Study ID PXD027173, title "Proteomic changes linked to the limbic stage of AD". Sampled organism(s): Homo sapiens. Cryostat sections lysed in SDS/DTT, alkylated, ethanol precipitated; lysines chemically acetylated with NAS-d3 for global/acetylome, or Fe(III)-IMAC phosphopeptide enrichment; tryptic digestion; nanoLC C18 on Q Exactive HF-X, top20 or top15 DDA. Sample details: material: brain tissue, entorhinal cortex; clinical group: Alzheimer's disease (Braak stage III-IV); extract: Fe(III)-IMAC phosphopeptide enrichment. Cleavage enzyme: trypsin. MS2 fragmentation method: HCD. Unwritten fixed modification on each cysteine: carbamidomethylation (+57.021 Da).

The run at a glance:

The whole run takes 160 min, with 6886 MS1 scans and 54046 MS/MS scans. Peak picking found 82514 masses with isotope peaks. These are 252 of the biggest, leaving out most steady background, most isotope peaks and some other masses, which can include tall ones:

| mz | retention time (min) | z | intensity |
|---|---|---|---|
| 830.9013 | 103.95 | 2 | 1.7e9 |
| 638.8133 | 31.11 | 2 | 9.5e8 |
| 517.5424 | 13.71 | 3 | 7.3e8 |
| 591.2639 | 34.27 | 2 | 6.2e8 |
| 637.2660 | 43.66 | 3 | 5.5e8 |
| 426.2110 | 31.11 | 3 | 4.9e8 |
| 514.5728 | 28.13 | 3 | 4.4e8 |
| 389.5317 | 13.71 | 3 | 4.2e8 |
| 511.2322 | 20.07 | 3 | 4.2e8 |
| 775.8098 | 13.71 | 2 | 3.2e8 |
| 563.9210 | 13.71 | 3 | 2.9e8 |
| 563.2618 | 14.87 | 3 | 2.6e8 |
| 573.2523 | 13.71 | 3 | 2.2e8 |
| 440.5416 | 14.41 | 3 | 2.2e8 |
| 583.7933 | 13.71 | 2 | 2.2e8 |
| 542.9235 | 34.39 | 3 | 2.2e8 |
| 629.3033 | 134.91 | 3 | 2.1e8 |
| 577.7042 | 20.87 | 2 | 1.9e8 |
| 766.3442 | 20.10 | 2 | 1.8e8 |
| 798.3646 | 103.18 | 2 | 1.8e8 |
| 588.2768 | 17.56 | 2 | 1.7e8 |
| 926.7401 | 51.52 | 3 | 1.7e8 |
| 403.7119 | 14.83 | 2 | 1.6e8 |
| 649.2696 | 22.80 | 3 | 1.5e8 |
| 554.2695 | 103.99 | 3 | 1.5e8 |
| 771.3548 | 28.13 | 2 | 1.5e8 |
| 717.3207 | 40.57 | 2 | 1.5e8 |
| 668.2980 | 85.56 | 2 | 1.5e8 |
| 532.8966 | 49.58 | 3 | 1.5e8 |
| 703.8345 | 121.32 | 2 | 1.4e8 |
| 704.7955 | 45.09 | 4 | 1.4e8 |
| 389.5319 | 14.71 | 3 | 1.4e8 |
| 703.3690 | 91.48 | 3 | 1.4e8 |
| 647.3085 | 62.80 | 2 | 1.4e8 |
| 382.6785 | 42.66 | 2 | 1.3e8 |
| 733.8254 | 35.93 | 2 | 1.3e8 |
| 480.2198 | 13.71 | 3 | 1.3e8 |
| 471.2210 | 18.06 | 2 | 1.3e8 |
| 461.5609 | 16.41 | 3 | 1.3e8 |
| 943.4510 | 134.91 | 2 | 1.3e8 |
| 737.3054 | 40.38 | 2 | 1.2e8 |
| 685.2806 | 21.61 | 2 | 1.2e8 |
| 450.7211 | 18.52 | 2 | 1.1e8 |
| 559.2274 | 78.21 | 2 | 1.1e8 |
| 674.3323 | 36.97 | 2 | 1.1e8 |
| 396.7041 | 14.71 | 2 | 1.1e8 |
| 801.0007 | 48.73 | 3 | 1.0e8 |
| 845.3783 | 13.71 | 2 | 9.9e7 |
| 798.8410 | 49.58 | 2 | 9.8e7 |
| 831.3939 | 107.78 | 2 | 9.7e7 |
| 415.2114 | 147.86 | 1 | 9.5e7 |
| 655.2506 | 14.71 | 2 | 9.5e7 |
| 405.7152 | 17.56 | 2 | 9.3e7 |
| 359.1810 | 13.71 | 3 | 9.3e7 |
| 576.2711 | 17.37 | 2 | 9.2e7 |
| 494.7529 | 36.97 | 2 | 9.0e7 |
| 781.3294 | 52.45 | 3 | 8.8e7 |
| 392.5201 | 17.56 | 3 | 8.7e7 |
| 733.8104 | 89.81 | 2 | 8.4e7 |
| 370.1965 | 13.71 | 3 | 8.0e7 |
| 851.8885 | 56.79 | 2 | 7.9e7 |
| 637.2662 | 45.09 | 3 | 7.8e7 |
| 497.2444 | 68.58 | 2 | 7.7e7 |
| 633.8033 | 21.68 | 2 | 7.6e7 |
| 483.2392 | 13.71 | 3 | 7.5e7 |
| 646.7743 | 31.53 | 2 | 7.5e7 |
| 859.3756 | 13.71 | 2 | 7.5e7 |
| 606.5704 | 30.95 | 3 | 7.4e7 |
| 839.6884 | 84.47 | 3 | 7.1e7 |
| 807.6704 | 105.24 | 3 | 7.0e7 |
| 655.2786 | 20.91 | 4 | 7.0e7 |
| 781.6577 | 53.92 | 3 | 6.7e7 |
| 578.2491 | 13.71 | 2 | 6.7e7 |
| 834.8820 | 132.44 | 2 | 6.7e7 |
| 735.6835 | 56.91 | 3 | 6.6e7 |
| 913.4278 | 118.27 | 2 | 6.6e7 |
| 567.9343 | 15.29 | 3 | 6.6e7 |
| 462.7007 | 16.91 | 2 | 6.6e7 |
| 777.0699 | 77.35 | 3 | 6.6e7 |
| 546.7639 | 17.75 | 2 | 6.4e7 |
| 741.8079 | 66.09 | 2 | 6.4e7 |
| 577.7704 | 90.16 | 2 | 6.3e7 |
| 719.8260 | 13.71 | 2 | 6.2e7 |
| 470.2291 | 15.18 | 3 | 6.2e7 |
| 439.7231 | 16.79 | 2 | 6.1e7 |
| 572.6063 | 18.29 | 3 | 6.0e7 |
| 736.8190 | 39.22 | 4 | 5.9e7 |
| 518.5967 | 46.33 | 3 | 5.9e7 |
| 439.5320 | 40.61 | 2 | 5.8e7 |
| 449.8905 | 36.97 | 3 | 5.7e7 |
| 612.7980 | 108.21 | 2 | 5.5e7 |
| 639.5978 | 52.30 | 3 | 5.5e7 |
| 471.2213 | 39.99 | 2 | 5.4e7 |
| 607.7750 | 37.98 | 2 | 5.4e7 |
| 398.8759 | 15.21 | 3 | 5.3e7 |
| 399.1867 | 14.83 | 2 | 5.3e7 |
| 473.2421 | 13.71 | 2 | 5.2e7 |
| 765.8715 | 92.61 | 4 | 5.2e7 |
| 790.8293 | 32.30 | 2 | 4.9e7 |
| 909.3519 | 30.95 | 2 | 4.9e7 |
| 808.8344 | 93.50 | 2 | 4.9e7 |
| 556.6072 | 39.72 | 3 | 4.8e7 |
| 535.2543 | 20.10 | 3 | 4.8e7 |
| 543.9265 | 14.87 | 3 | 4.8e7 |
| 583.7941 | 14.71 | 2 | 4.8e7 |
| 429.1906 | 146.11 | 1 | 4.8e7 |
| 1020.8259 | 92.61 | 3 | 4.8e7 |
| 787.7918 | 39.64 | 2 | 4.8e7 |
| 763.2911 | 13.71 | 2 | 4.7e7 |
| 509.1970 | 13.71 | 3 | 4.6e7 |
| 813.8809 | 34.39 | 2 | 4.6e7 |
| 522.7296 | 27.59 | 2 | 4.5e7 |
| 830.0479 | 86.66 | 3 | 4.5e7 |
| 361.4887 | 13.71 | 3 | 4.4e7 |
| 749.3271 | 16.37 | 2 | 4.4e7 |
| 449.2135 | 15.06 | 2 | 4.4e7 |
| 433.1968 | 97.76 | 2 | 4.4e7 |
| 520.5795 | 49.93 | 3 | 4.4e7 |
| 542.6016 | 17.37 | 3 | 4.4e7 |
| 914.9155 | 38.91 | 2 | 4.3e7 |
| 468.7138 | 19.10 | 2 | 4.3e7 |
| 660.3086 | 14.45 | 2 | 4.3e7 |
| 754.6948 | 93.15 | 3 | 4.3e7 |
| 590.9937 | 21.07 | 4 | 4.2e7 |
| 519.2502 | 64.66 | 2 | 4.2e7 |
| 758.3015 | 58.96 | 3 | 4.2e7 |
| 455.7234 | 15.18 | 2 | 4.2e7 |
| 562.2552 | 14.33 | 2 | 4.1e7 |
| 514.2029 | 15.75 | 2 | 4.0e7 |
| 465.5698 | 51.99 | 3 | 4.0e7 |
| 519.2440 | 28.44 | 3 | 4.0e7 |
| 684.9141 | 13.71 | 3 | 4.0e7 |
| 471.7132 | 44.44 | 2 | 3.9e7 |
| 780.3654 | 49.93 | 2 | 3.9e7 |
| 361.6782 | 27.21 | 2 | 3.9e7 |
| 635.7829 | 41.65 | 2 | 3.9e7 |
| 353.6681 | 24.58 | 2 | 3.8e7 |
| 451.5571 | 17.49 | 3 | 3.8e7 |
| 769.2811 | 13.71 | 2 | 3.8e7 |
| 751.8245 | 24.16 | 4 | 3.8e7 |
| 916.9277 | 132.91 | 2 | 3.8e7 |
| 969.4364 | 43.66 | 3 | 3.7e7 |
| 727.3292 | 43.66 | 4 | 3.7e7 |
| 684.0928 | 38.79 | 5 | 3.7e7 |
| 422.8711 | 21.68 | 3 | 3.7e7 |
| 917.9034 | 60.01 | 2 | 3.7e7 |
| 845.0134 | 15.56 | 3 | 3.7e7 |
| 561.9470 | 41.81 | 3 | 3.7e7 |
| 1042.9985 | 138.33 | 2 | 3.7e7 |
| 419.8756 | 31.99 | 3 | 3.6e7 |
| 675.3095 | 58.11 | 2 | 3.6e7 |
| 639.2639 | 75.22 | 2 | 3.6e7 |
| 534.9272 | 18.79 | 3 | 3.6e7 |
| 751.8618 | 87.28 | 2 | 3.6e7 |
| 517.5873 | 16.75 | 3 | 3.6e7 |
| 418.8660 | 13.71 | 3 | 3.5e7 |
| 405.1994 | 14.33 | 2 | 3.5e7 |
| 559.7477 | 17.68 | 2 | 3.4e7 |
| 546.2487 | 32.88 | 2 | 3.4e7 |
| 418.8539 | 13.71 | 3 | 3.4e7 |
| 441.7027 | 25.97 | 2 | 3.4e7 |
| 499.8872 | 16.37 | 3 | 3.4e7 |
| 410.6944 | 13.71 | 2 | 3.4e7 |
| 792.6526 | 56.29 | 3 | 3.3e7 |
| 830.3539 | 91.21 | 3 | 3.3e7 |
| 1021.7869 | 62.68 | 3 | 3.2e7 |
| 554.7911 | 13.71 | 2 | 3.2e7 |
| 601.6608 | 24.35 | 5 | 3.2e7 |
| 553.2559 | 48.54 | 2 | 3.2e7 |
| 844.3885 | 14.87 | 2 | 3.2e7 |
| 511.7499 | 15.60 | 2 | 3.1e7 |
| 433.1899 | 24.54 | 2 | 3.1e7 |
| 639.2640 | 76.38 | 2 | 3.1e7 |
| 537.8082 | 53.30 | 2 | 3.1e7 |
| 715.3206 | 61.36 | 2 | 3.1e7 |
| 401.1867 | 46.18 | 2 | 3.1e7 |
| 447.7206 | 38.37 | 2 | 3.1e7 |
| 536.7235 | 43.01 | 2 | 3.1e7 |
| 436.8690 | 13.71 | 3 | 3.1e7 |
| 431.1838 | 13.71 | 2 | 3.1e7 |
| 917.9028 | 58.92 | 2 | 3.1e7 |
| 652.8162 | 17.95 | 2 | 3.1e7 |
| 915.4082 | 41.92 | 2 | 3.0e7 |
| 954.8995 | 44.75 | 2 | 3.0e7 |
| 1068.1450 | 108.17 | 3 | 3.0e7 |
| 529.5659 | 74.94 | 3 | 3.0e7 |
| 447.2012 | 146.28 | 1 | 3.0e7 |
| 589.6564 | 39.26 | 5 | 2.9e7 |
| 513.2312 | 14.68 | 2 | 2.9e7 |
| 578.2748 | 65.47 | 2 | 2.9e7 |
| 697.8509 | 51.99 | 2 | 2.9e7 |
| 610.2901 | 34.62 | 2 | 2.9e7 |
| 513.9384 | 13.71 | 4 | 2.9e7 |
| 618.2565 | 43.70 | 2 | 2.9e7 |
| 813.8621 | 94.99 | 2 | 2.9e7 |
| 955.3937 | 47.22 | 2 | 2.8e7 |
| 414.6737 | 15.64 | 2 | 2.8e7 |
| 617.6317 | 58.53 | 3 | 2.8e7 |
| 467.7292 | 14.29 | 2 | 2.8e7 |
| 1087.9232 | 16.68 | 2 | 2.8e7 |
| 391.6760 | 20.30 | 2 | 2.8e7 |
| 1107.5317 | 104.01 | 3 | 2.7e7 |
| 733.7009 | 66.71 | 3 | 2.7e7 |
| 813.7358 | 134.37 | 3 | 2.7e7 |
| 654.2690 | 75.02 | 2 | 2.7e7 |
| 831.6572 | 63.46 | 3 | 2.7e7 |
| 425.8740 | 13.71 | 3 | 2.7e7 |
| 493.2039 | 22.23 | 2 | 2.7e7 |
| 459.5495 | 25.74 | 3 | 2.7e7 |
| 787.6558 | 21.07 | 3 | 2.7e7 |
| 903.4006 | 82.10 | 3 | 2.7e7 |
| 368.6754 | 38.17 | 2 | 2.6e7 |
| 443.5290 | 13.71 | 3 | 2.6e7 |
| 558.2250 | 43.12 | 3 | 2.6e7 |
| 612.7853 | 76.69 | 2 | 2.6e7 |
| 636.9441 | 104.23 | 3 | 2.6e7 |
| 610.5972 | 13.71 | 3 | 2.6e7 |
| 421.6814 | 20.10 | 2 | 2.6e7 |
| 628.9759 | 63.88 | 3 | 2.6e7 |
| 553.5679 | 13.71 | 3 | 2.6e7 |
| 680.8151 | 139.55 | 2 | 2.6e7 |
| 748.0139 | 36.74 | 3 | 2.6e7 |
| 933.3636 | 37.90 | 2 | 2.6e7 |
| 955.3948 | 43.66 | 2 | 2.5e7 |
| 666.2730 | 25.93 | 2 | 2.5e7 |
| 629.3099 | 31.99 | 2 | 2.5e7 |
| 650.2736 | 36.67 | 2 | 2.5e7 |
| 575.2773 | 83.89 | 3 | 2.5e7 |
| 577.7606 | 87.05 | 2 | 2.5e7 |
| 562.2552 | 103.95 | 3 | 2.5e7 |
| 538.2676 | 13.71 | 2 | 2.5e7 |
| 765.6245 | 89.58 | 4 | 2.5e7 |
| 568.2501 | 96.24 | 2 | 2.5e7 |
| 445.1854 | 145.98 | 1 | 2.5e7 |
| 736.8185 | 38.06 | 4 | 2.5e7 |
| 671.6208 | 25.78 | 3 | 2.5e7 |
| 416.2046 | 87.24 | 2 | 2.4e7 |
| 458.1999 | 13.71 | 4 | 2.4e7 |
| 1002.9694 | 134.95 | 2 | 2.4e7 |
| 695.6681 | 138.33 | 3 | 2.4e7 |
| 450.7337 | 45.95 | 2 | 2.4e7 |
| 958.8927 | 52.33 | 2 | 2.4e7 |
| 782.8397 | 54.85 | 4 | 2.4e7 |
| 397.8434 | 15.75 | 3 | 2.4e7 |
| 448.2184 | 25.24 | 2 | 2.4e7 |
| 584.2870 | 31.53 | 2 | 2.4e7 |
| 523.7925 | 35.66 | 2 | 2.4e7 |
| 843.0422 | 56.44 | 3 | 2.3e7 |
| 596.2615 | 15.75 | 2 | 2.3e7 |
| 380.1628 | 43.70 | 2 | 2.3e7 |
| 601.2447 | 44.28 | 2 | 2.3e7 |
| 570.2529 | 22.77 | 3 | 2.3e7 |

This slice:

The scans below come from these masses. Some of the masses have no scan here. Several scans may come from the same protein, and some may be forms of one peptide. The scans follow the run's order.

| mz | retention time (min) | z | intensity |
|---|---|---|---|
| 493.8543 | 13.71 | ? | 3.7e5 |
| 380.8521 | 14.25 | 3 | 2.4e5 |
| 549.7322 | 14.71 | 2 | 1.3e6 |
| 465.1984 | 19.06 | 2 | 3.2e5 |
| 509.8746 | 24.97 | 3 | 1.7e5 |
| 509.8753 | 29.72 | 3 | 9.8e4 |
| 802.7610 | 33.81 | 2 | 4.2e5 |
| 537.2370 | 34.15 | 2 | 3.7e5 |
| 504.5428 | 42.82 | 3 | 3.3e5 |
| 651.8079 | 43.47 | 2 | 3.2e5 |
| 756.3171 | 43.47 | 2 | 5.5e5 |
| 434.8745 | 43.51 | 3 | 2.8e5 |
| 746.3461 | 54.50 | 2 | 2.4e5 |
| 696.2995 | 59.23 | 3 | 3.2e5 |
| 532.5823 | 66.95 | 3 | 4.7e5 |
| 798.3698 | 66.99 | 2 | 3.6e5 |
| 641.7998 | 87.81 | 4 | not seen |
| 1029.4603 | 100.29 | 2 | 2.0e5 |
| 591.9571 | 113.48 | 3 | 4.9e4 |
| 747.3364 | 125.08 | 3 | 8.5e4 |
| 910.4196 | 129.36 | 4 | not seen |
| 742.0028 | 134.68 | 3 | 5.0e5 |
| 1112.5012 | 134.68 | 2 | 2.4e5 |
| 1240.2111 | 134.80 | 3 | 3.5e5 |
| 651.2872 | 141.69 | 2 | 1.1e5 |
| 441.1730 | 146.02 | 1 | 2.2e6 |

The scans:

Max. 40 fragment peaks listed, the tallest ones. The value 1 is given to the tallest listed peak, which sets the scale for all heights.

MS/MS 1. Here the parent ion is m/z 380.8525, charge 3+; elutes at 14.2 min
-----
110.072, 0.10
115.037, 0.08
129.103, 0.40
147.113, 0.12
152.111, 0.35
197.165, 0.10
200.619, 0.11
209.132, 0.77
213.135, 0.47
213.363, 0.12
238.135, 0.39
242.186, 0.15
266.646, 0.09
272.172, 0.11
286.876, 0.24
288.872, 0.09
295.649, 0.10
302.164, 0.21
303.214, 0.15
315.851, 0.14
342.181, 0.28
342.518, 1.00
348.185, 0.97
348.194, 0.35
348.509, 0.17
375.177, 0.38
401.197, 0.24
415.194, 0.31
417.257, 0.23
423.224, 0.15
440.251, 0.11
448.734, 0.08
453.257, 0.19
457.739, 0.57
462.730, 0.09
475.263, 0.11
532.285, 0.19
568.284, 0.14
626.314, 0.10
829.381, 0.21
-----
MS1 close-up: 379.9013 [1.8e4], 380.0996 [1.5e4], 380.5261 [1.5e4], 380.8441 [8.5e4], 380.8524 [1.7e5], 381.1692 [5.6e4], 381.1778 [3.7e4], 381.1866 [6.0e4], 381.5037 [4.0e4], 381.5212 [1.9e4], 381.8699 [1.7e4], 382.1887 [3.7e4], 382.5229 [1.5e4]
Possible peptides:
1. KLS(ph)EADNRK | 0.99
Source protein: Translocon-associated protein subunit gamma (SSR3, Q9UNL2)
Assigned peaks: 129.10 [y(1)-H2O], 147.11 [y(1)], 152.11 [y(2)²⁺], 200.62 [y(3)-NH3²⁺], 209.13 [y(3)²⁺], 242.19 [b(2)], 266.65 [y(4)²⁺], 302.16 [y(5)²⁺], 303.21 [y(2)], 348.19 [parent-H3PO4³⁺], 375.18 [parent-NH3³⁺], 401.20 [y(7)-H3PO4²⁺], 417.26 [y(3)], 440.25 [b(4)-H3PO4], 448.73 [b(8)-H3PO4²⁺], 457.74 [y(8)-H3PO4²⁺], 532.29 [y(4)], 626.31 [b(6)-H3PO4]

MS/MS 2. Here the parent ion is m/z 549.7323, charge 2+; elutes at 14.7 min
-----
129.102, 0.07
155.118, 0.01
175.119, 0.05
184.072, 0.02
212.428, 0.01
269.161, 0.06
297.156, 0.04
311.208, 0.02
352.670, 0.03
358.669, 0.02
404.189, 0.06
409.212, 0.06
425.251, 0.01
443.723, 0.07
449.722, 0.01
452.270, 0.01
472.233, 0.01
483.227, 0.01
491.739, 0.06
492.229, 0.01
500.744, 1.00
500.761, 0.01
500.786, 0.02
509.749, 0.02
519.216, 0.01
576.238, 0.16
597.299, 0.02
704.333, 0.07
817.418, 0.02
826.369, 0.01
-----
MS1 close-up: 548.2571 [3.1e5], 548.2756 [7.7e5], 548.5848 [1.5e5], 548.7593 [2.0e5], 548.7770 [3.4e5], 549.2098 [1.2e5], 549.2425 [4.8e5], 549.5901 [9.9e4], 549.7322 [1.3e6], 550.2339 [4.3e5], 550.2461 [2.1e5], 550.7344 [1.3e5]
Possible peptides:
1. GGS(ph)LKGDGGDR | 0.99
Source protein: Voltage-dependent R-type calcium channel subunit alpha-1E (CACNA1E, Q15878)
Assigned peaks: 175.12 [y(1)], 184.07 [b(3)-H3PO4], 297.16 [b(4)-H3PO4], 352.67 [y(7)²⁺], 404.19 [y(4)], 409.21 [y(8)²⁺], 425.25 [b(5)-H3PO4], 443.72 [y(9)-H3PO4²⁺], 472.23 [y(10)-H3PO4²⁺], 500.74 [parent-H3PO4²⁺], 519.22 [y(5)], 576.24 [y(6)], 597.30 [b(7)-H3PO4], 704.33 [y(7)], 817.42 [y(8)], 826.37 [b(10)-H3PO4]

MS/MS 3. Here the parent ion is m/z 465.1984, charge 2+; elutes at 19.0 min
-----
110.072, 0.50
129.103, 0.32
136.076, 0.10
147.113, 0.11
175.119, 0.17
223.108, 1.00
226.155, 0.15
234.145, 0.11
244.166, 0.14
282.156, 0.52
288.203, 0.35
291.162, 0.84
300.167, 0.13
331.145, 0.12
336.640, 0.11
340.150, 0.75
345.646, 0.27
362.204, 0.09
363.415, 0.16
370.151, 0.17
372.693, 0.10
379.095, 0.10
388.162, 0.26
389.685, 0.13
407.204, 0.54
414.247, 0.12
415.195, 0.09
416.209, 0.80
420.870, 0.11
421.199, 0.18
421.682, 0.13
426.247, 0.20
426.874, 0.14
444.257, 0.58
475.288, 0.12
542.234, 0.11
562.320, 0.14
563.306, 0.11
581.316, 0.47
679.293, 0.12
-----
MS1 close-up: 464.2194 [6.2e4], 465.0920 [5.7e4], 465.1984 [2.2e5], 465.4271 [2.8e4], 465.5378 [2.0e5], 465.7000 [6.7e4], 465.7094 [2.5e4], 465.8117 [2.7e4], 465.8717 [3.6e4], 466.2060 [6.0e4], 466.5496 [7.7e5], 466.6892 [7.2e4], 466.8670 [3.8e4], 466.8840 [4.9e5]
Possible peptides:
1. SYHS(ph)SLR | 0.65
2. SYHSS(ph)LR | 0.30
These differ only in where the modification sits.
Source protein: Voltage-dependent R-type calcium channel subunit alpha-1E (CACNA1E, Q15878)
Assigned peaks for the first candidate: 110.07 [immonium H], 136.08 [immonium Y], 175.12 [y(1)], 223.11 [a(2)], 288.20 [y(2)], 291.16 [y(5)-H3PO4²⁺], 331.15 [y(5)-H2O²⁺], 340.15 [y(5)²⁺], 370.15 [b(3)-H2O], 372.69 [y(6)-H3PO4²⁺], 388.16 [b(3)], 416.21 [parent-H3PO4²⁺], 421.68 [y(6)²⁺], 444.26 [y(4)-H3PO4], 542.23 [y(4)], 581.32 [y(5)-H3PO4], 679.29 [y(5)]

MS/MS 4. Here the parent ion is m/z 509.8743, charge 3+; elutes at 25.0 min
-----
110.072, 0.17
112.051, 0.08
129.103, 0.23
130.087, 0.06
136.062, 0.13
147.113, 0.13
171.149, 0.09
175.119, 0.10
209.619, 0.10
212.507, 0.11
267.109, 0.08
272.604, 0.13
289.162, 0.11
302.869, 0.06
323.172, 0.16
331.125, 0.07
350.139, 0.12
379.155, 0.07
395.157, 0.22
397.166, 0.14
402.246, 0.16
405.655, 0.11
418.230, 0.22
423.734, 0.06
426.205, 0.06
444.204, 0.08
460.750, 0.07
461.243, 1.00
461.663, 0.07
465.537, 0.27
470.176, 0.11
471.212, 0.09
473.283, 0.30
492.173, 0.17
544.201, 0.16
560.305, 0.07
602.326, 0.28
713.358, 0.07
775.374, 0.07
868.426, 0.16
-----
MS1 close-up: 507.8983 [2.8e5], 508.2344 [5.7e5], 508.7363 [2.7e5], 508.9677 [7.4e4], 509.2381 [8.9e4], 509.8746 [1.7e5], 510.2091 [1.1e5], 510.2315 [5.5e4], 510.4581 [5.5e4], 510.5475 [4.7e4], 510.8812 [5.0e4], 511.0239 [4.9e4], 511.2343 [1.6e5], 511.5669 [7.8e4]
Possible peptides:
1. HMQM(ox)SS(ph)QEALNR | 0.50
2. HMQM(ox)S(ph)SQEALNR | 0.50
These differ only in where the modification sits.
Source protein: Voltage-dependent R-type calcium channel subunit alpha-1E (CACNA1E, Q15878)
Assigned peaks for the first candidate: 110.07 [immonium H], 175.12 [y(1)], 272.60 [b(4)²⁺], 289.16 [y(2)], 379.16 [b(3)-H2O], 397.17 [b(3)], 402.25 [y(3)], 473.28 [y(4)], 544.20 [b(4)], 602.33 [y(5)], 713.36 [y(6)-NH3]

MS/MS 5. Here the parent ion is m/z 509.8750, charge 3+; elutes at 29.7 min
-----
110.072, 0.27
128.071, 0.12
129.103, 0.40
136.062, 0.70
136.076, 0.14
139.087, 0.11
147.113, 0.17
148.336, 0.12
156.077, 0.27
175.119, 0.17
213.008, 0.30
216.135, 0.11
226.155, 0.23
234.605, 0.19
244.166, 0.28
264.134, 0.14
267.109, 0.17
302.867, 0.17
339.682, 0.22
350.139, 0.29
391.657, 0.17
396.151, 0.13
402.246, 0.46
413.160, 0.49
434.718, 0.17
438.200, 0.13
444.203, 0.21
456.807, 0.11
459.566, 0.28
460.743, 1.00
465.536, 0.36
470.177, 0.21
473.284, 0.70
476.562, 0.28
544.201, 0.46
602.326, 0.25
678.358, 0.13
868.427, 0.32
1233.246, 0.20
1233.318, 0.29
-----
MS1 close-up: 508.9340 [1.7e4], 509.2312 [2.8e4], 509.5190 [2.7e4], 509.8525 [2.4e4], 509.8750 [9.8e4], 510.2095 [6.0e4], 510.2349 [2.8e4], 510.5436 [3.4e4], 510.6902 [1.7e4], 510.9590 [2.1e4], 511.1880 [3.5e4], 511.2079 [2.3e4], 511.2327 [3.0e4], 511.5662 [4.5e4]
Possible peptides:
1. HM(ox)QMSS(ph)QEALNR | 0.60
2. HM(ox)QMS(ph)SQEALNR | 0.35
These differ only in where the modification sits.
Source protein: Voltage-dependent R-type calcium channel subunit alpha-1E (CACNA1E, Q15878)
Assigned peaks for the first candidate: 110.07 [immonium H], 175.12 [y(1)], 402.25 [y(3)], 413.16 [b(3)], 473.28 [y(4)], 544.20 [b(4)], 602.33 [y(5)]

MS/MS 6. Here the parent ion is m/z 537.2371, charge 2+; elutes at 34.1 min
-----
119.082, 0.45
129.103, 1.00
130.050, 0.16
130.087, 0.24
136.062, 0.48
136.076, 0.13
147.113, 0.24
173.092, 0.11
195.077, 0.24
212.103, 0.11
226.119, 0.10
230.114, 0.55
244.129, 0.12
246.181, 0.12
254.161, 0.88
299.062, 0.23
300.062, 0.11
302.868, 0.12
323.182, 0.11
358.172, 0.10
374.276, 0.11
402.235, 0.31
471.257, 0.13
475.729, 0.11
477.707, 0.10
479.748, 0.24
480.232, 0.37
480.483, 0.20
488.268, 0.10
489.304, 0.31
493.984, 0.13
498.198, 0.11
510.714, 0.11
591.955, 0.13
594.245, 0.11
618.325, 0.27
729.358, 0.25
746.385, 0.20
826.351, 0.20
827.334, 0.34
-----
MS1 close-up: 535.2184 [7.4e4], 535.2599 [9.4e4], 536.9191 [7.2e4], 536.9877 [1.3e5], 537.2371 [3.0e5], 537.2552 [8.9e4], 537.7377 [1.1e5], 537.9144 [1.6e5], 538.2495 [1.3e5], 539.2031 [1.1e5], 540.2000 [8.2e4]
Possible peptides:
1. TQQFS(ph)PTGK | 0.99
Source protein: Probable ubiquitin carboxyl-terminal hydrolase MINDY-4 (MINDY4, Q4G0A6)
Assigned peaks: 129.10 [y(1)-H2O], 130.09 [y(1)-NH3], 147.11 [y(1)], 212.10 [b(2)-H2O], 230.11 [b(2)], 358.17 [b(3)], 402.24 [y(4)], 471.26 [y(5)-H3PO4], 477.71 [y(8)-H2O²⁺], 618.33 [y(6)-H3PO4], 746.39 [y(7)-H3PO4], 826.35 [y(7)-H2O], 827.33 [y(7)-NH3]

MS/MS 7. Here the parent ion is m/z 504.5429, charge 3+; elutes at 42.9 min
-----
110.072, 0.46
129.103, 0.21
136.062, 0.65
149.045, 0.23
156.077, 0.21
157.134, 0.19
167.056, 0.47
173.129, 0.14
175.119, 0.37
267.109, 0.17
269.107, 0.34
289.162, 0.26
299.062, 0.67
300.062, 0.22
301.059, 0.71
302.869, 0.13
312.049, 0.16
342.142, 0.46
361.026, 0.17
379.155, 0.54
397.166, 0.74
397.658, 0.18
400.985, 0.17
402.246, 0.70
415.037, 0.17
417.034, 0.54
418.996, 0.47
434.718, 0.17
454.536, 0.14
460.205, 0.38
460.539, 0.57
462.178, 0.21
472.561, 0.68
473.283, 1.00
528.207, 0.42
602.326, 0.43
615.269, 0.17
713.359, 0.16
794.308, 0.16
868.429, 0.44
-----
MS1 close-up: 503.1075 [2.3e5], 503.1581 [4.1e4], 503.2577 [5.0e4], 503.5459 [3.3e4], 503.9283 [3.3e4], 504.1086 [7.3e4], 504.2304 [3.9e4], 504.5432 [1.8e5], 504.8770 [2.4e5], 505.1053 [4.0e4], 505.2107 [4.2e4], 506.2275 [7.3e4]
Possible peptides:
1. HMQMSS(ph)QEALNR | 0.55
2. HMQMS(ph)SQEALNR | 0.40
These differ only in where the modification sits.
Source protein: Voltage-dependent R-type calcium channel subunit alpha-1E (CACNA1E, Q15878)
Assigned peaks for the first candidate: 110.07 [immonium H], 175.12 [y(1)], 269.11 [b(2)], 289.16 [y(2)], 379.16 [b(3)-H2O], 397.17 [b(3)], 402.25 [y(3)], 473.28 [y(4)], 528.21 [b(4)], 602.33 [y(5)], 713.36 [y(6)-NH3]

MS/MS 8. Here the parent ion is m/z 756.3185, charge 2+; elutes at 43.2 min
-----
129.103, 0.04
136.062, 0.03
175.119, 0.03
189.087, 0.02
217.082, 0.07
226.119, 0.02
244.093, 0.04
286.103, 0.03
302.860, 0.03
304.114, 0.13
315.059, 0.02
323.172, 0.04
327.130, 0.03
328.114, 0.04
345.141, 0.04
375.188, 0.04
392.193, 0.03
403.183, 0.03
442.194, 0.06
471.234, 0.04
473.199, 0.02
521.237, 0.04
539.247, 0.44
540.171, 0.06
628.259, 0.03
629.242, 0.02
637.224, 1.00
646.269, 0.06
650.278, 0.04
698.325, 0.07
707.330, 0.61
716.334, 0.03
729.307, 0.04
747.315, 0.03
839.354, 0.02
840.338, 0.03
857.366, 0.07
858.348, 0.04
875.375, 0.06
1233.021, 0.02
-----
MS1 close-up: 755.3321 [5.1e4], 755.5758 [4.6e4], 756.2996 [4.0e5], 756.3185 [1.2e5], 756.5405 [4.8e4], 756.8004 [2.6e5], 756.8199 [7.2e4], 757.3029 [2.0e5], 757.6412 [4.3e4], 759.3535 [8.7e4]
Possible peptides:
1. GTQADWES(ph)PERR | 0.60
2. something unlisted | 0.40
Source protein: Voltage-dependent R-type calcium channel subunit alpha-1E (CACNA1E, Q15878), if the peptide is right
Assigned peaks: 175.12 [y(1)], 471.23 [y(7)-H3PO4²⁺], 473.20 [b(5)], 707.33 [parent-H3PO4²⁺], 747.32 [parent-H2O²⁺]

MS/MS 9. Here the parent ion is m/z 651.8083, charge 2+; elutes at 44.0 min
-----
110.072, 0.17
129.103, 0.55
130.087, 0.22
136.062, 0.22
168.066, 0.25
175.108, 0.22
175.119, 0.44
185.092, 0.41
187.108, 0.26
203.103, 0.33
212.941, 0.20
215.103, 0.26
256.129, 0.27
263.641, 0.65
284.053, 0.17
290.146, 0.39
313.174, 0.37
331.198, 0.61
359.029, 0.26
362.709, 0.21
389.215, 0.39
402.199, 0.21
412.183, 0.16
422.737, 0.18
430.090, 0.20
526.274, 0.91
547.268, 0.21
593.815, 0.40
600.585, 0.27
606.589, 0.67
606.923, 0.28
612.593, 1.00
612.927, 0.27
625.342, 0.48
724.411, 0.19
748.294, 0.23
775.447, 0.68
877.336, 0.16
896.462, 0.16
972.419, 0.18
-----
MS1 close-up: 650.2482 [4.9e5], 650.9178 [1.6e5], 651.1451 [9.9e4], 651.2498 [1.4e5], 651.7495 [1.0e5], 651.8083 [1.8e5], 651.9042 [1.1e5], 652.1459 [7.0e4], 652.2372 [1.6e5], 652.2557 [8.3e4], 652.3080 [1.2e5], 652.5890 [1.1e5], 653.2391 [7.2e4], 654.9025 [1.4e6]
Possible peptides:
1. TTASS(ph)PPHLPSK | 0.85
2. something unlisted | 0.15
Source protein: Probable ubiquitin carboxyl-terminal hydrolase MINDY-4 (MINDY4, Q4G0A6)
Assigned peaks: 110.07 [immonium H], 129.10 [y(1)-H2O], 130.09 [y(1)-NH3], 175.11 [a(2)], 185.09 [b(2)-H2O], 203.10 [b(2)], 256.13 [b(3)-H2O], 331.20 [y(3)], 422.74 [y(8)-H3PO4²⁺], 775.45 [y(7)], 972.42 [b(9)]

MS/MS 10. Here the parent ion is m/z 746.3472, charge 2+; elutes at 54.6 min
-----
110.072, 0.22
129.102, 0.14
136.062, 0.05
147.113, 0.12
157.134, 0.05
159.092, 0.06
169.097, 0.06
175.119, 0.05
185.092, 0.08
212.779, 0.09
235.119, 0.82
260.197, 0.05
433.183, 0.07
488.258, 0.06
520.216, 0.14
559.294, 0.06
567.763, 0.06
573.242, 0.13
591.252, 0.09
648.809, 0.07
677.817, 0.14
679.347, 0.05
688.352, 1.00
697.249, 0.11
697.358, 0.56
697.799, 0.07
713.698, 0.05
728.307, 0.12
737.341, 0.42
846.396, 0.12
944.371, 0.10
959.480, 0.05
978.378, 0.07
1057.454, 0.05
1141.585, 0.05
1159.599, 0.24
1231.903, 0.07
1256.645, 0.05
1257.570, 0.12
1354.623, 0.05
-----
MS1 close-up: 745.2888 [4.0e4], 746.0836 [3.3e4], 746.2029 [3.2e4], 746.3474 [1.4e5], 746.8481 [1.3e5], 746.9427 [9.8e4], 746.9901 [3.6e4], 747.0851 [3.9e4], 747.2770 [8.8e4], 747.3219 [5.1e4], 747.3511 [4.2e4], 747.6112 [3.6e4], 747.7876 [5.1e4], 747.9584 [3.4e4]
Possible peptides:
1. HPSLISSDS(ph)NNLK | 0.45
2. HPSLISS(ph)DSNNLK | 0.30
3. HPSLIS(ph)SDSNNLK | 0.20
These differ only in where the modification sits.
Source protein: Transmembrane protein 25 (TMEM25, Q86YD3)
Assigned peaks for the first candidate: 110.07 [immonium H], 129.10 [y(1)-H2O], 147.11 [y(1)], 185.09 [internal PS], 235.12 [b(2)], 260.20 [y(2)], 567.76 [b(11)-H3PO4²⁺], 677.82 [y(12)²⁺], 697.36 [parent-H3PO4²⁺], 737.34 [parent-H2O²⁺], 846.40 [y(8)-H3PO4], 944.37 [y(8)], 959.48 [y(9)-H3PO4], 1057.45 [y(9)], 1159.60 [y(11)-H3PO4], 1256.65 [y(12)-H3PO4], 1257.57 [y(11)], 1354.62 [y(12)]

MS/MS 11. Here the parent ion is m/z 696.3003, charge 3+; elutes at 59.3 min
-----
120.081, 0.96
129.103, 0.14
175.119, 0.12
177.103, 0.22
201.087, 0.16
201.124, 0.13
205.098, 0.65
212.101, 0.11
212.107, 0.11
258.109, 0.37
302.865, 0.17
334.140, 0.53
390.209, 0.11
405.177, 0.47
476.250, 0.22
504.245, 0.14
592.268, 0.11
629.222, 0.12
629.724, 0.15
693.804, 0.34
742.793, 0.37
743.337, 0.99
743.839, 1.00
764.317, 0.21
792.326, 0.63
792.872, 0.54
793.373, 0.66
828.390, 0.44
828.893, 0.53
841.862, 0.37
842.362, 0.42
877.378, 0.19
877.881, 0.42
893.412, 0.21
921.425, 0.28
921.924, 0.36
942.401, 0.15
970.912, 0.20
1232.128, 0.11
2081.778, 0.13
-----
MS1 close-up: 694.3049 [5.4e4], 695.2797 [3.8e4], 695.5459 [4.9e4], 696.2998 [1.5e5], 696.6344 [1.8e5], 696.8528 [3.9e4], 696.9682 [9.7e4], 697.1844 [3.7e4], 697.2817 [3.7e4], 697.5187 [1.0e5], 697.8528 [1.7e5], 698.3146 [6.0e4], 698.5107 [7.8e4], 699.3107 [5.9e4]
Possible peptides:
1. FGEAVVARPGS(ph)GDGDSDQSR | 0.99
Source protein: Voltage-dependent R-type calcium channel subunit alpha-1E (CACNA1E, Q15878)
Assigned peaks: 120.08 [immonium F], 175.12 [y(1)], 177.10 [a(2)], 201.09 [internal EA], 205.10 [b(2)], 258.11 [internal GEA], 334.14 [b(3)], 390.21 [y(3)], 405.18 [b(4)], 476.25 [a(5)], 504.25 [b(5)], 592.27 [y(5)], 629.22 [y(12)²⁺], 629.72 [y(12)²⁺ 13C], 693.80 [y(14)-H3PO4²⁺], 742.79 [y(14)²⁺], 743.34 [y(15)-H3PO4²⁺], 743.84 [y(15)-H3PO4²⁺ 13C], 764.32 [y(7)], 792.33 [y(15)²⁺], 792.87 [y(16)-H3PO4²⁺], 793.37 [y(16)-H3PO4²⁺ 13C], 828.39 [y(17)-H3PO4²⁺], 828.89 [y(17)-H3PO4²⁺ 13C], 841.86 [y(16)²⁺], 842.36 [y(16)²⁺ 13C], 877.38 [y(17)²⁺], 921.43 [y(19)-H3PO4²⁺], 921.92 [y(19)-H3PO4²⁺ 13C]

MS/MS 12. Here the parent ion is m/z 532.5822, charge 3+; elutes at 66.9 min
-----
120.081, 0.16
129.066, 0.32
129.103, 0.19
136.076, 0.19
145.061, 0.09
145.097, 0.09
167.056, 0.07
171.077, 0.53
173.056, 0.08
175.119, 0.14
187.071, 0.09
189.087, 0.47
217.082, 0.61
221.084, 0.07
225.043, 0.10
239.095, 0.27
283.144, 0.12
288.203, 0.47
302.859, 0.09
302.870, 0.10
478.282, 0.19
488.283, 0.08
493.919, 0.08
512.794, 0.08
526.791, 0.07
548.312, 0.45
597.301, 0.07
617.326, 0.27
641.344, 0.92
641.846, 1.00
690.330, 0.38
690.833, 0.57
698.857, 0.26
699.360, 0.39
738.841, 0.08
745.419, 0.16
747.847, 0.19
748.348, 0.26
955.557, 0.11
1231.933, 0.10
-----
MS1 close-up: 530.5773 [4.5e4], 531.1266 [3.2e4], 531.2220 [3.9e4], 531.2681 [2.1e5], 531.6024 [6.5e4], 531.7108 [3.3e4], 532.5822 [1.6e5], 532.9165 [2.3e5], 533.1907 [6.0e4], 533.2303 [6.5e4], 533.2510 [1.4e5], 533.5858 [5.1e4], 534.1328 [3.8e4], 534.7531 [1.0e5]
Possible peptides:
1. TDGEAS(ph)PLKEAEIR | 0.99
Source protein: Voltage-dependent R-type calcium channel subunit alpha-1E (CACNA1E, Q15878)
Assigned peaks: 145.06 [internal DG-CO], 173.06 [internal DG], 175.12 [y(1)], 187.07 [internal GE], 189.09 [a(2)], 217.08 [b(2)], 288.20 [y(2)], 478.28 [y(8)²⁺], 488.28 [y(4)], 512.79 [y(9)-H3PO4²⁺], 548.31 [y(10)-H3PO4²⁺], 597.30 [y(10)²⁺], 617.33 [y(5)], 641.34 [y(12)-H3PO4²⁺], 641.85 [y(12)-H3PO4²⁺ 13C], 690.33 [y(12)²⁺], 690.83 [y(12)²⁺ 13C], 698.86 [y(13)-H3PO4²⁺], 699.36 [y(13)-H3PO4²⁺ 13C], 738.84 [y(13)-H2O²⁺], 745.42 [y(6)], 747.85 [y(13)²⁺], 748.35 [y(13)²⁺ 13C], 955.56 [y(8)]

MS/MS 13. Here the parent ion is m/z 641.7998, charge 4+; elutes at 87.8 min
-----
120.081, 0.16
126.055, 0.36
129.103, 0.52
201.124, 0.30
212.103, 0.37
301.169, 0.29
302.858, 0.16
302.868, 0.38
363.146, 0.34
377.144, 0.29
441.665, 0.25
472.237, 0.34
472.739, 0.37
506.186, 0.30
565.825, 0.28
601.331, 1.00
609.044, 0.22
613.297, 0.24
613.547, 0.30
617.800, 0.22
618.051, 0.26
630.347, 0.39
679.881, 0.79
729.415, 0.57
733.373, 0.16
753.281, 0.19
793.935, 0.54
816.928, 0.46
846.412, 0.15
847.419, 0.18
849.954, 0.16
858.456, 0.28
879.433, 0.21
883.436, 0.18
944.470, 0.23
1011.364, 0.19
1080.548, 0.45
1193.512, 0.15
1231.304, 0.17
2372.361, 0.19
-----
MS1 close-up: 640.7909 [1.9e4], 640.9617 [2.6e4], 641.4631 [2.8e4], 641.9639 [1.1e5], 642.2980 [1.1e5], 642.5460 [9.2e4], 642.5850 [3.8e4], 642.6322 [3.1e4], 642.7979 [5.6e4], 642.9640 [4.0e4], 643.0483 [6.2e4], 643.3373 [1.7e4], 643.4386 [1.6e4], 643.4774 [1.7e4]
Possible peptides: unknown

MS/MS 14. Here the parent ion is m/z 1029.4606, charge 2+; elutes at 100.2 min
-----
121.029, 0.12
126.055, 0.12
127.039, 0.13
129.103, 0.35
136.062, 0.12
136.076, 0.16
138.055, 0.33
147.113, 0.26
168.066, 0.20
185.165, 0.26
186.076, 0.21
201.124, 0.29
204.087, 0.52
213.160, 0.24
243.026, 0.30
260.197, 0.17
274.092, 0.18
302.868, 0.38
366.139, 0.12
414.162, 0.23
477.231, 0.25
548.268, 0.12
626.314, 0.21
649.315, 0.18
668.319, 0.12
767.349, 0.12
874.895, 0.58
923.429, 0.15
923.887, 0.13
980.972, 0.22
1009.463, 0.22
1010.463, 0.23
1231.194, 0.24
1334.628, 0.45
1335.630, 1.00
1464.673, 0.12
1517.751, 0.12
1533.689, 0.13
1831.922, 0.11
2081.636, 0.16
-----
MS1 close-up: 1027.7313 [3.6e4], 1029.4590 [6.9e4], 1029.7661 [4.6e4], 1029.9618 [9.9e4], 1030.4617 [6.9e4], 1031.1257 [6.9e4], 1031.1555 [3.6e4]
Possible peptides:
1. VISQS(ph)EPDLSCITANTDK | 0.60
2. VIS(ph)QSEPDLSCITANTDK | 0.25
These differ only in where the modification sits.
Source protein: Voltage-dependent R-type calcium channel subunit alpha-1E (CACNA1E, Q15878)
Assigned peaks for the first candidate: 129.10 [y(1)-H2O], 147.11 [y(1)], 185.17 [a(2)], 213.16 [b(2)], 477.23 [y(4)], 548.27 [y(5)], 626.31 [b(6)-H3PO4], 649.32 [y(6)], 1009.46 [y(9)], 1010.46 [y(9) 13C], 1334.63 [y(12)]

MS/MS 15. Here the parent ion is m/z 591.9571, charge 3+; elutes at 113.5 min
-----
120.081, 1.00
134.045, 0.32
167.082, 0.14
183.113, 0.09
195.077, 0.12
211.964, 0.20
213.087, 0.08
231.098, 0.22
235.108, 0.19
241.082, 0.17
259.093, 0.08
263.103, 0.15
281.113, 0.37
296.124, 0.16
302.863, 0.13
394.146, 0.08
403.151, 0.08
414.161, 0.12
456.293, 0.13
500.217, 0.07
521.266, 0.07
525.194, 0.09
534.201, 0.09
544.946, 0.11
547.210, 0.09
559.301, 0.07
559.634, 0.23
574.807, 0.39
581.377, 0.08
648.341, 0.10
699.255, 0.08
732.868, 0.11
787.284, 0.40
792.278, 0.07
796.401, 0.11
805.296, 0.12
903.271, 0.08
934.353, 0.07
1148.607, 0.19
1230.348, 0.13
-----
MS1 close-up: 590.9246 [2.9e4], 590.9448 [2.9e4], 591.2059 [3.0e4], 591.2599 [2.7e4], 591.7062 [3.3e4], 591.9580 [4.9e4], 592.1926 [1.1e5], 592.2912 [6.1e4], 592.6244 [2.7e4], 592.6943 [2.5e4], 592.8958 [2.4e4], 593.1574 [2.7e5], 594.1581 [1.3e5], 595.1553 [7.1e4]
Possible peptides:
1. LS(ph)PTFPESIEHPLAR | 0.75
2. something unlisted | 0.25
Source protein: RNA-binding E3 ubiquitin-protein ligase MEX3C (MEX3C, Q5U5Q3), if the peptide is right
Assigned peaks: 120.08 [immonium F], 183.11 [b(2)-H3PO4], 456.29 [y(4)], 559.30 [parent-H3PO4³⁺], 574.81 [y(10)²⁺], 648.34 [y(11)²⁺], 1148.61 [y(10)]

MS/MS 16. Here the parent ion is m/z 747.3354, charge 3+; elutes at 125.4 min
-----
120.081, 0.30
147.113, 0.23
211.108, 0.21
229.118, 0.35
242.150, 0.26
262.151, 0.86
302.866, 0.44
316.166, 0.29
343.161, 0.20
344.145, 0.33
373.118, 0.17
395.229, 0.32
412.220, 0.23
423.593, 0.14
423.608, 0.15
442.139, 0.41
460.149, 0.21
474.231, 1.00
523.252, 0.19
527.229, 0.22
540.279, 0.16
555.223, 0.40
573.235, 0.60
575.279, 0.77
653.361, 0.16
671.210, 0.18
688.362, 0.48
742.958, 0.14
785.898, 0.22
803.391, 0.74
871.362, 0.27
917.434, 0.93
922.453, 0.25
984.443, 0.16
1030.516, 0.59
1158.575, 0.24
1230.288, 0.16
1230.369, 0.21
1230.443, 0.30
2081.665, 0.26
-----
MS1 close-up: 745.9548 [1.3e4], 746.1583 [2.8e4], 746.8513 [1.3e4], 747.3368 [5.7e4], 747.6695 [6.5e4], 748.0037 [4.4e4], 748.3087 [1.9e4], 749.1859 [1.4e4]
Possible peptides:
1. ENM(ox)S(ph)LPSNLQLNDLTPDSR | 0.90
2. ENM(ox)SLPS(ph)NLQLNDLTPDSR | 0.05
These differ only in where the modification sits.
Source protein: Transmembrane protein 25 (TMEM25, Q86YD3)
Assigned peaks for the first candidate: 229.12 [internal DL], 242.15 [internal LQ], 262.15 [y(2)], 343.16 [internal LND], 373.12 [b(3)-H2O], 412.22 [internal LPSN], 460.15 [b(4)-H3PO4], 474.23 [y(4)], 540.28 [internal PSNLQ], 573.24 [b(5)-H3PO4], 575.28 [y(5)], 653.36 [internal PSNLQL], 671.21 [b(5)], 688.36 [y(6)], 803.39 [y(7)], 871.36 [b(8)-H3PO4], 917.43 [y(8)], 984.44 [b(9)-H3PO4], 1030.52 [y(9)], 1158.58 [y(10)]

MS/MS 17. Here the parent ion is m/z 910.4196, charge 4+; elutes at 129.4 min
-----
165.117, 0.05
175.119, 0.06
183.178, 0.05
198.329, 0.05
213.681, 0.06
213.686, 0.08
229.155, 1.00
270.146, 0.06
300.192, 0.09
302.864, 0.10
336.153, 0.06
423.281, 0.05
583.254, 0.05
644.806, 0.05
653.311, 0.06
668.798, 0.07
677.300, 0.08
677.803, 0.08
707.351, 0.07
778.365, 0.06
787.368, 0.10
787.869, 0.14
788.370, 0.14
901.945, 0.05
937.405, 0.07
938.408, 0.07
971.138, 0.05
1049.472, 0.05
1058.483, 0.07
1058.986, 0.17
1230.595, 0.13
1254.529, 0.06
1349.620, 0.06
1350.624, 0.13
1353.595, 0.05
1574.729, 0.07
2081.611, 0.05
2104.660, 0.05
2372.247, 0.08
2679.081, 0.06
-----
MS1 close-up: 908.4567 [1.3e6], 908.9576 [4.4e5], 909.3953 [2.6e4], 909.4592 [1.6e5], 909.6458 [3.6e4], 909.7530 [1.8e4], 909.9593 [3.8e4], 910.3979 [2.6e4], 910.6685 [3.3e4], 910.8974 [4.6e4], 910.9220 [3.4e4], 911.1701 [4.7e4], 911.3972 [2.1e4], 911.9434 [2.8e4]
Possible peptides:
1. LAS(ph)PSGSTSSGLEVVAPEGTSAPGGGPGTLDDSATICR | 0.20
2. LASPSGSTSS(ph)GLEVVAPEGTSAPGGGPGTLDDSATICR | 0.10
3. LASPS(ph)GSTSSGLEVVAPEGTSAPGGGPGTLDDSATICR | 0.05
4. LASPSGSTS(ph)SGLEVVAPEGTSAPGGGPGTLDDSATICR | 0.05
5. something unlisted | 0.60
These differ only in where the modification sits.
Source protein: Transcription intermediary factor 1-beta (TRIM28, Q13263), if the peptide is right
Assigned peaks for the first candidate: 175.12 [y(1)], 653.31 [y(12)²⁺], 707.35 [y(6)], 778.37 [y(16)-H2O²⁺], 787.37 [y(16)²⁺], 787.87 [y(16)²⁺ 13C], 788.37 [y(16)²⁺ 13C2], 937.41 [y(8)], 938.41 [y(8) 13C], 1049.47 [y(22)-H2O²⁺], 1058.48 [y(22)²⁺], 1058.99 [y(22)²⁺ 13C], 1254.53 [b(13)], 1353.60 [b(14)]

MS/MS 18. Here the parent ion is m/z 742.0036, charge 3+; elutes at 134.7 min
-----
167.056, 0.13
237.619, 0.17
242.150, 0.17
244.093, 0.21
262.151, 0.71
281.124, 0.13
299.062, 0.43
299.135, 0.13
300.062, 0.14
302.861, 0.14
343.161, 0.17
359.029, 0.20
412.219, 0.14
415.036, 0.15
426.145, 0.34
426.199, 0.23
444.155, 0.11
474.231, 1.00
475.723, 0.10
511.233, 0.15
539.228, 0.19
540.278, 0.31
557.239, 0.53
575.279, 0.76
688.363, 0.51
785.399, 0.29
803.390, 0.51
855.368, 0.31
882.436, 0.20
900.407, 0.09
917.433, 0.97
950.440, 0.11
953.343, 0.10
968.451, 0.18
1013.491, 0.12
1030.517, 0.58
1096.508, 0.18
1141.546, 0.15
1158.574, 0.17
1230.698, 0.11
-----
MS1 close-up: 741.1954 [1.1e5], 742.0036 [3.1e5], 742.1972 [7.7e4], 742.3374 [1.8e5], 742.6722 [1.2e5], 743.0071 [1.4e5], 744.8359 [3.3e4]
Against scan 16, the neutral mass is about 16.00 Da lighter. Shared peaks include scan 16's y(2), y(4), y(5), y(6), y(7), y(8), y(9) and y(10).
Possible peptides:
1. ENMS(ph)LPSNLQLNDLTPDSR | 0.98
Source protein: Transmembrane protein 25 (TMEM25, Q86YD3)
Assigned peaks: 237.62 [y(4)²⁺], 242.15 [internal LQ], 244.09 [b(2)], 262.15 [y(2)], 281.12 [internal PSN-H2O], 299.14 [internal PSN], 343.16 [internal LND], 412.22 [internal LPSN], 444.16 [b(4)-H3PO4], 474.23 [y(4)], 540.28 [internal PSNLQ], 557.24 [b(5)-H3PO4], 575.28 [y(5)], 688.36 [y(6)], 785.40 [y(14)²⁺], 803.39 [y(7)], 855.37 [b(8)-H3PO4], 900.41 [y(8)-NH3], 917.43 [y(8)], 953.34 [b(8)], 968.45 [b(9)-H3PO4], 1013.49 [y(9)-NH3], 1030.52 [y(9)], 1096.51 [b(10)-H3PO4], 1141.55 [y(10)-NH3], 1158.57 [y(10)]

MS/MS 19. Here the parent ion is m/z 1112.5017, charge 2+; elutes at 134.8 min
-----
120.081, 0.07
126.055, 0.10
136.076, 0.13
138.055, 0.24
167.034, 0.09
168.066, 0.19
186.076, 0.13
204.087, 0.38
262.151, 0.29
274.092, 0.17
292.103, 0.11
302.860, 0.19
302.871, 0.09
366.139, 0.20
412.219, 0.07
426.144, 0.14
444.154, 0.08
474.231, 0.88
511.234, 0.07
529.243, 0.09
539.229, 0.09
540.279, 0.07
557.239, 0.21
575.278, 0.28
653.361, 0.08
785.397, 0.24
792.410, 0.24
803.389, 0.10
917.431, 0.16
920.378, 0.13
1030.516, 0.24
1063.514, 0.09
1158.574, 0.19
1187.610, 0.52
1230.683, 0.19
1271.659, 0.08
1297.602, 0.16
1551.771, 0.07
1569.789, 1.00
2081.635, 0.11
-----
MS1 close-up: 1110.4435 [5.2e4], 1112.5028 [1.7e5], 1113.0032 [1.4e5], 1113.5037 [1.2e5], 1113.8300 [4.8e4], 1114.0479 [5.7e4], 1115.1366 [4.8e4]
Same neutral mass as scan 18, at another charge and at about the same time. Recurring here: that scan's y(2), y(4), y(5), y(7), y(8), y(9), y(10) and y(14)²⁺.
Possible peptides:
1. ENMS(ph)LPSNLQLNDLTPDSR | 0.99
Source protein: Transmembrane protein 25 (TMEM25, Q86YD3)
Assigned peaks: 262.15 [y(2)], 412.22 [internal LPSN], 444.15 [b(4)-H3PO4], 474.23 [y(4)], 540.28 [internal PSNLQ], 557.24 [b(5)-H3PO4], 575.28 [y(5)], 653.36 [internal PSNLQL], 785.40 [y(14)²⁺], 803.39 [y(7)], 917.43 [y(8)], 1030.52 [y(9)], 1063.51 [parent-H3PO4²⁺], 1158.57 [y(10)], 1271.66 [y(11)], 1569.79 [y(14)]

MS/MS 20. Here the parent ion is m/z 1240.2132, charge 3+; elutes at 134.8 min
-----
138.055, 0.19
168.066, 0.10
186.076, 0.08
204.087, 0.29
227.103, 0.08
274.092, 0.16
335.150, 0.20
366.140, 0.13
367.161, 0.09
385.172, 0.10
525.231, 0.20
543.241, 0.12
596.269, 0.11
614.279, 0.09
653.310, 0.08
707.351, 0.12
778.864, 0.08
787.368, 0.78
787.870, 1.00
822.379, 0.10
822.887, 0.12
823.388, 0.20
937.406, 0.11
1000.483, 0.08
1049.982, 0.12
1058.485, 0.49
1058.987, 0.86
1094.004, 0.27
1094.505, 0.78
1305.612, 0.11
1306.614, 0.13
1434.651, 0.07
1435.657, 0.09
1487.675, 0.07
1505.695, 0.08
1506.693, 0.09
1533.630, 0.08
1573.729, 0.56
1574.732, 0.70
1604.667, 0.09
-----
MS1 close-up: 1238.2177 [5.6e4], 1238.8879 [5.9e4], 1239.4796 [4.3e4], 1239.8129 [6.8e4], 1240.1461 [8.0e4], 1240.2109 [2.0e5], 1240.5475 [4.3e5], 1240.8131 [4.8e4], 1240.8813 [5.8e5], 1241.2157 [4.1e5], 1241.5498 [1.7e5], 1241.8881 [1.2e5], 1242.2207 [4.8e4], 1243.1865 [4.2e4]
Possible peptides:
1. LAS(ph)PSGSTSS(ph)GLEVVAPEGTSAPGGGPGTLDDSATICR | 0.10
2. LAS(ph)PSGSTS(ph)SGLEVVAPEGTSAPGGGPGTLDDSATICR | 0.10
3. LAS(ph)PSGS(ph)TSSGLEVVAPEGTSAPGGGPGTLDDSATICR | 0.10
4. LAS(ph)PS(ph)GSTSSGLEVVAPEGTSAPGGGPGTLDDSATICR | 0.10
5. something unlisted | 0.60
These differ only in where the modification sits.
Source protein: Transcription intermediary factor 1-beta (TRIM28, Q13263), if the peptide is right
Assigned peaks for the first candidate: 335.15 [y(2)], 385.17 [internal PEGT], 543.24 [internal PEGTSA], 596.27 [y(11)-NH3²⁺], 653.31 [y(12)²⁺], 707.35 [y(6)], 787.37 [y(16)²⁺], 787.87 [y(16)²⁺ 13C], 822.38 [y(7)], 822.89 [y(17)²⁺], 823.39 [y(17)²⁺ 13C], 937.41 [y(8)], 1058.49 [y(22)²⁺], 1058.99 [y(22)²⁺ 13C], 1094.00 [y(23)²⁺], 1305.61 [y(12)], 1306.61 [y(12) 13C], 1434.65 [b(15)-H3PO4], 1435.66 [b(15)-H3PO4 13C], 1505.70 [b(16)-H3PO4], 1506.69 [b(16)-H3PO4 13C], 1573.73 [y(16)], 1574.73 [y(16) 13C]

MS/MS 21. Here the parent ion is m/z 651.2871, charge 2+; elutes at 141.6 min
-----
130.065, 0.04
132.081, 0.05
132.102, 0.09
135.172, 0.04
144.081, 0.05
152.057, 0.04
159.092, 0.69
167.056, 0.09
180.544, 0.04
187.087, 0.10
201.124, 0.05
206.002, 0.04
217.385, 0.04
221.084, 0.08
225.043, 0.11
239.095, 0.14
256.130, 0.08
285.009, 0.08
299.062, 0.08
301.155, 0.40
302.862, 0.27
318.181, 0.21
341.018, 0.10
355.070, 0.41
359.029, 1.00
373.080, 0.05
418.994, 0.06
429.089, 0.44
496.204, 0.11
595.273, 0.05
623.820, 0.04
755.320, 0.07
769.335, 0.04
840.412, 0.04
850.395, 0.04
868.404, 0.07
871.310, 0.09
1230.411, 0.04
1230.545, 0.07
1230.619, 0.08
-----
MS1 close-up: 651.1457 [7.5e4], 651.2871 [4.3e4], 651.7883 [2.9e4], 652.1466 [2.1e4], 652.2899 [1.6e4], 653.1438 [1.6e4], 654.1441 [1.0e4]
Possible peptides:
1. VSSVS(ph)SDEIWL | 0.35
2. VSSVSS(ph)DEIWL | 0.25
3. VSS(ph)VSSDEIWL | 0.20
4. VS(ph)SVSSDEIWL | 0.05
These differ only in where the modification sits.
Source protein: Transmembrane protein 25 (TMEM25, Q86YD3)
Assigned peaks for the first candidate: 132.10 [y(1)], 159.09 [immonium W], 256.13 [b(3)-H2O], 318.18 [y(2)], 871.31 [b(8)]

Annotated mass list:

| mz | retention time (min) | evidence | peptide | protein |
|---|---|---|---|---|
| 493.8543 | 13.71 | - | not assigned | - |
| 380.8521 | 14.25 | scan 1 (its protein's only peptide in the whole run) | KLS(ph)EADNRK | SSR3 (rests on one peptide) |
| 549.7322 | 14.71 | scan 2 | GGS(ph)LKGDGGDR | CACNA1E |
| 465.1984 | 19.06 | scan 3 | SYHS(ph)SLR (site uncertain) | CACNA1E |
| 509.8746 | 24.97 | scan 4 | HMQM(ox)SS(ph)QEALNR (site uncertain) | CACNA1E |
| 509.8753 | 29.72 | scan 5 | HM(ox)QMSS(ph)QEALNR (site uncertain) | CACNA1E |
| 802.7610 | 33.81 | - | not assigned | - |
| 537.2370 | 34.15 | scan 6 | TQQFS(ph)PTGK | MINDY4 |
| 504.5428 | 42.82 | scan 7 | HMQMSS(ph)QEALNR (site uncertain) | CACNA1E |
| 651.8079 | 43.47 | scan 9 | TTASS(ph)PPHLPSK | MINDY4 |
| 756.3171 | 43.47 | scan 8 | GTQADWES(ph)PERR (uncertain) | CACNA1E, if the peptide is right |
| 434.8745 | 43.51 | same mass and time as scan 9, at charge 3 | TTASS(ph)PPHLPSK | MINDY4 |
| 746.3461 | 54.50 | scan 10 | HPSLISSDS(ph)NNLK (site uncertain) | TMEM25 |
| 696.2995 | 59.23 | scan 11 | FGEAVVARPGS(ph)GDGDSDQSR | CACNA1E |
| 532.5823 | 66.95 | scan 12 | TDGEAS(ph)PLKEAEIR | CACNA1E |
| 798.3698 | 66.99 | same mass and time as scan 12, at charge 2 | TDGEAS(ph)PLKEAEIR | CACNA1E |
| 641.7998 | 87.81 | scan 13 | not assigned | - |
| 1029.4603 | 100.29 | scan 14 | VISQS(ph)EPDLSCITANTDK (site uncertain) | CACNA1E |
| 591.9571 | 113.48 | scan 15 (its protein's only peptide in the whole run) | LS(ph)PTFPESIEHPLAR (uncertain) | MEX3C, if the peptide is right (rests on one peptide) |
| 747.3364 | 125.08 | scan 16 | ENM(ox)S(ph)LPSNLQLNDLTPDSR (site uncertain) | TMEM25 |
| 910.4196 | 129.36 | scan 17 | LAS(ph)PSGSTSSGLEVVAPEGTSAPGGGPGTLDDSATICR (only a guess) | TRIM28, if the peptide is right |
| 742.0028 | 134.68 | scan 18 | ENMS(ph)LPSNLQLNDLTPDSR | TMEM25 |
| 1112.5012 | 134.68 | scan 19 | ENMS(ph)LPSNLQLNDLTPDSR | TMEM25 |
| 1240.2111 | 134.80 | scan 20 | LAS(ph)PSGSTSS(ph)GLEVVAPEGTSAPGGGPGTLDDSATICR (only a guess) | TRIM28, if the peptide is right |
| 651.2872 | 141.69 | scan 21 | VSSVS(ph)SDEIWL (site uncertain) | TMEM25 |
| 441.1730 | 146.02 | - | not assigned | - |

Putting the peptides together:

- Scans 2, 3, 4, 5, 7, 11, 12 and 14: 6 peptides of Voltage-dependent R-type calcium channel subunit alpha-1E (CACNA1E, Q15878). These scans cover residues 4-23, 788-799, 853-863, 1045-1062, 1092-1105 and 2053-2059 of its 2313 residues. Scan 8 may belong here too.
- Scans 6 and 9: 2 peptides of Probable ubiquitin carboxyl-terminal hydrolase MINDY-4 (MINDY4, Q4G0A6). These scans cover residues 285-296 and 520-528 of its 757 residues.
- Scans 10, 16, 18, 19 and 21: 3 peptides of Transmembrane protein 25 (TMEM25, Q86YD3). These scans cover residues 273-285, 294-312 and 356-366 of its 366 residues.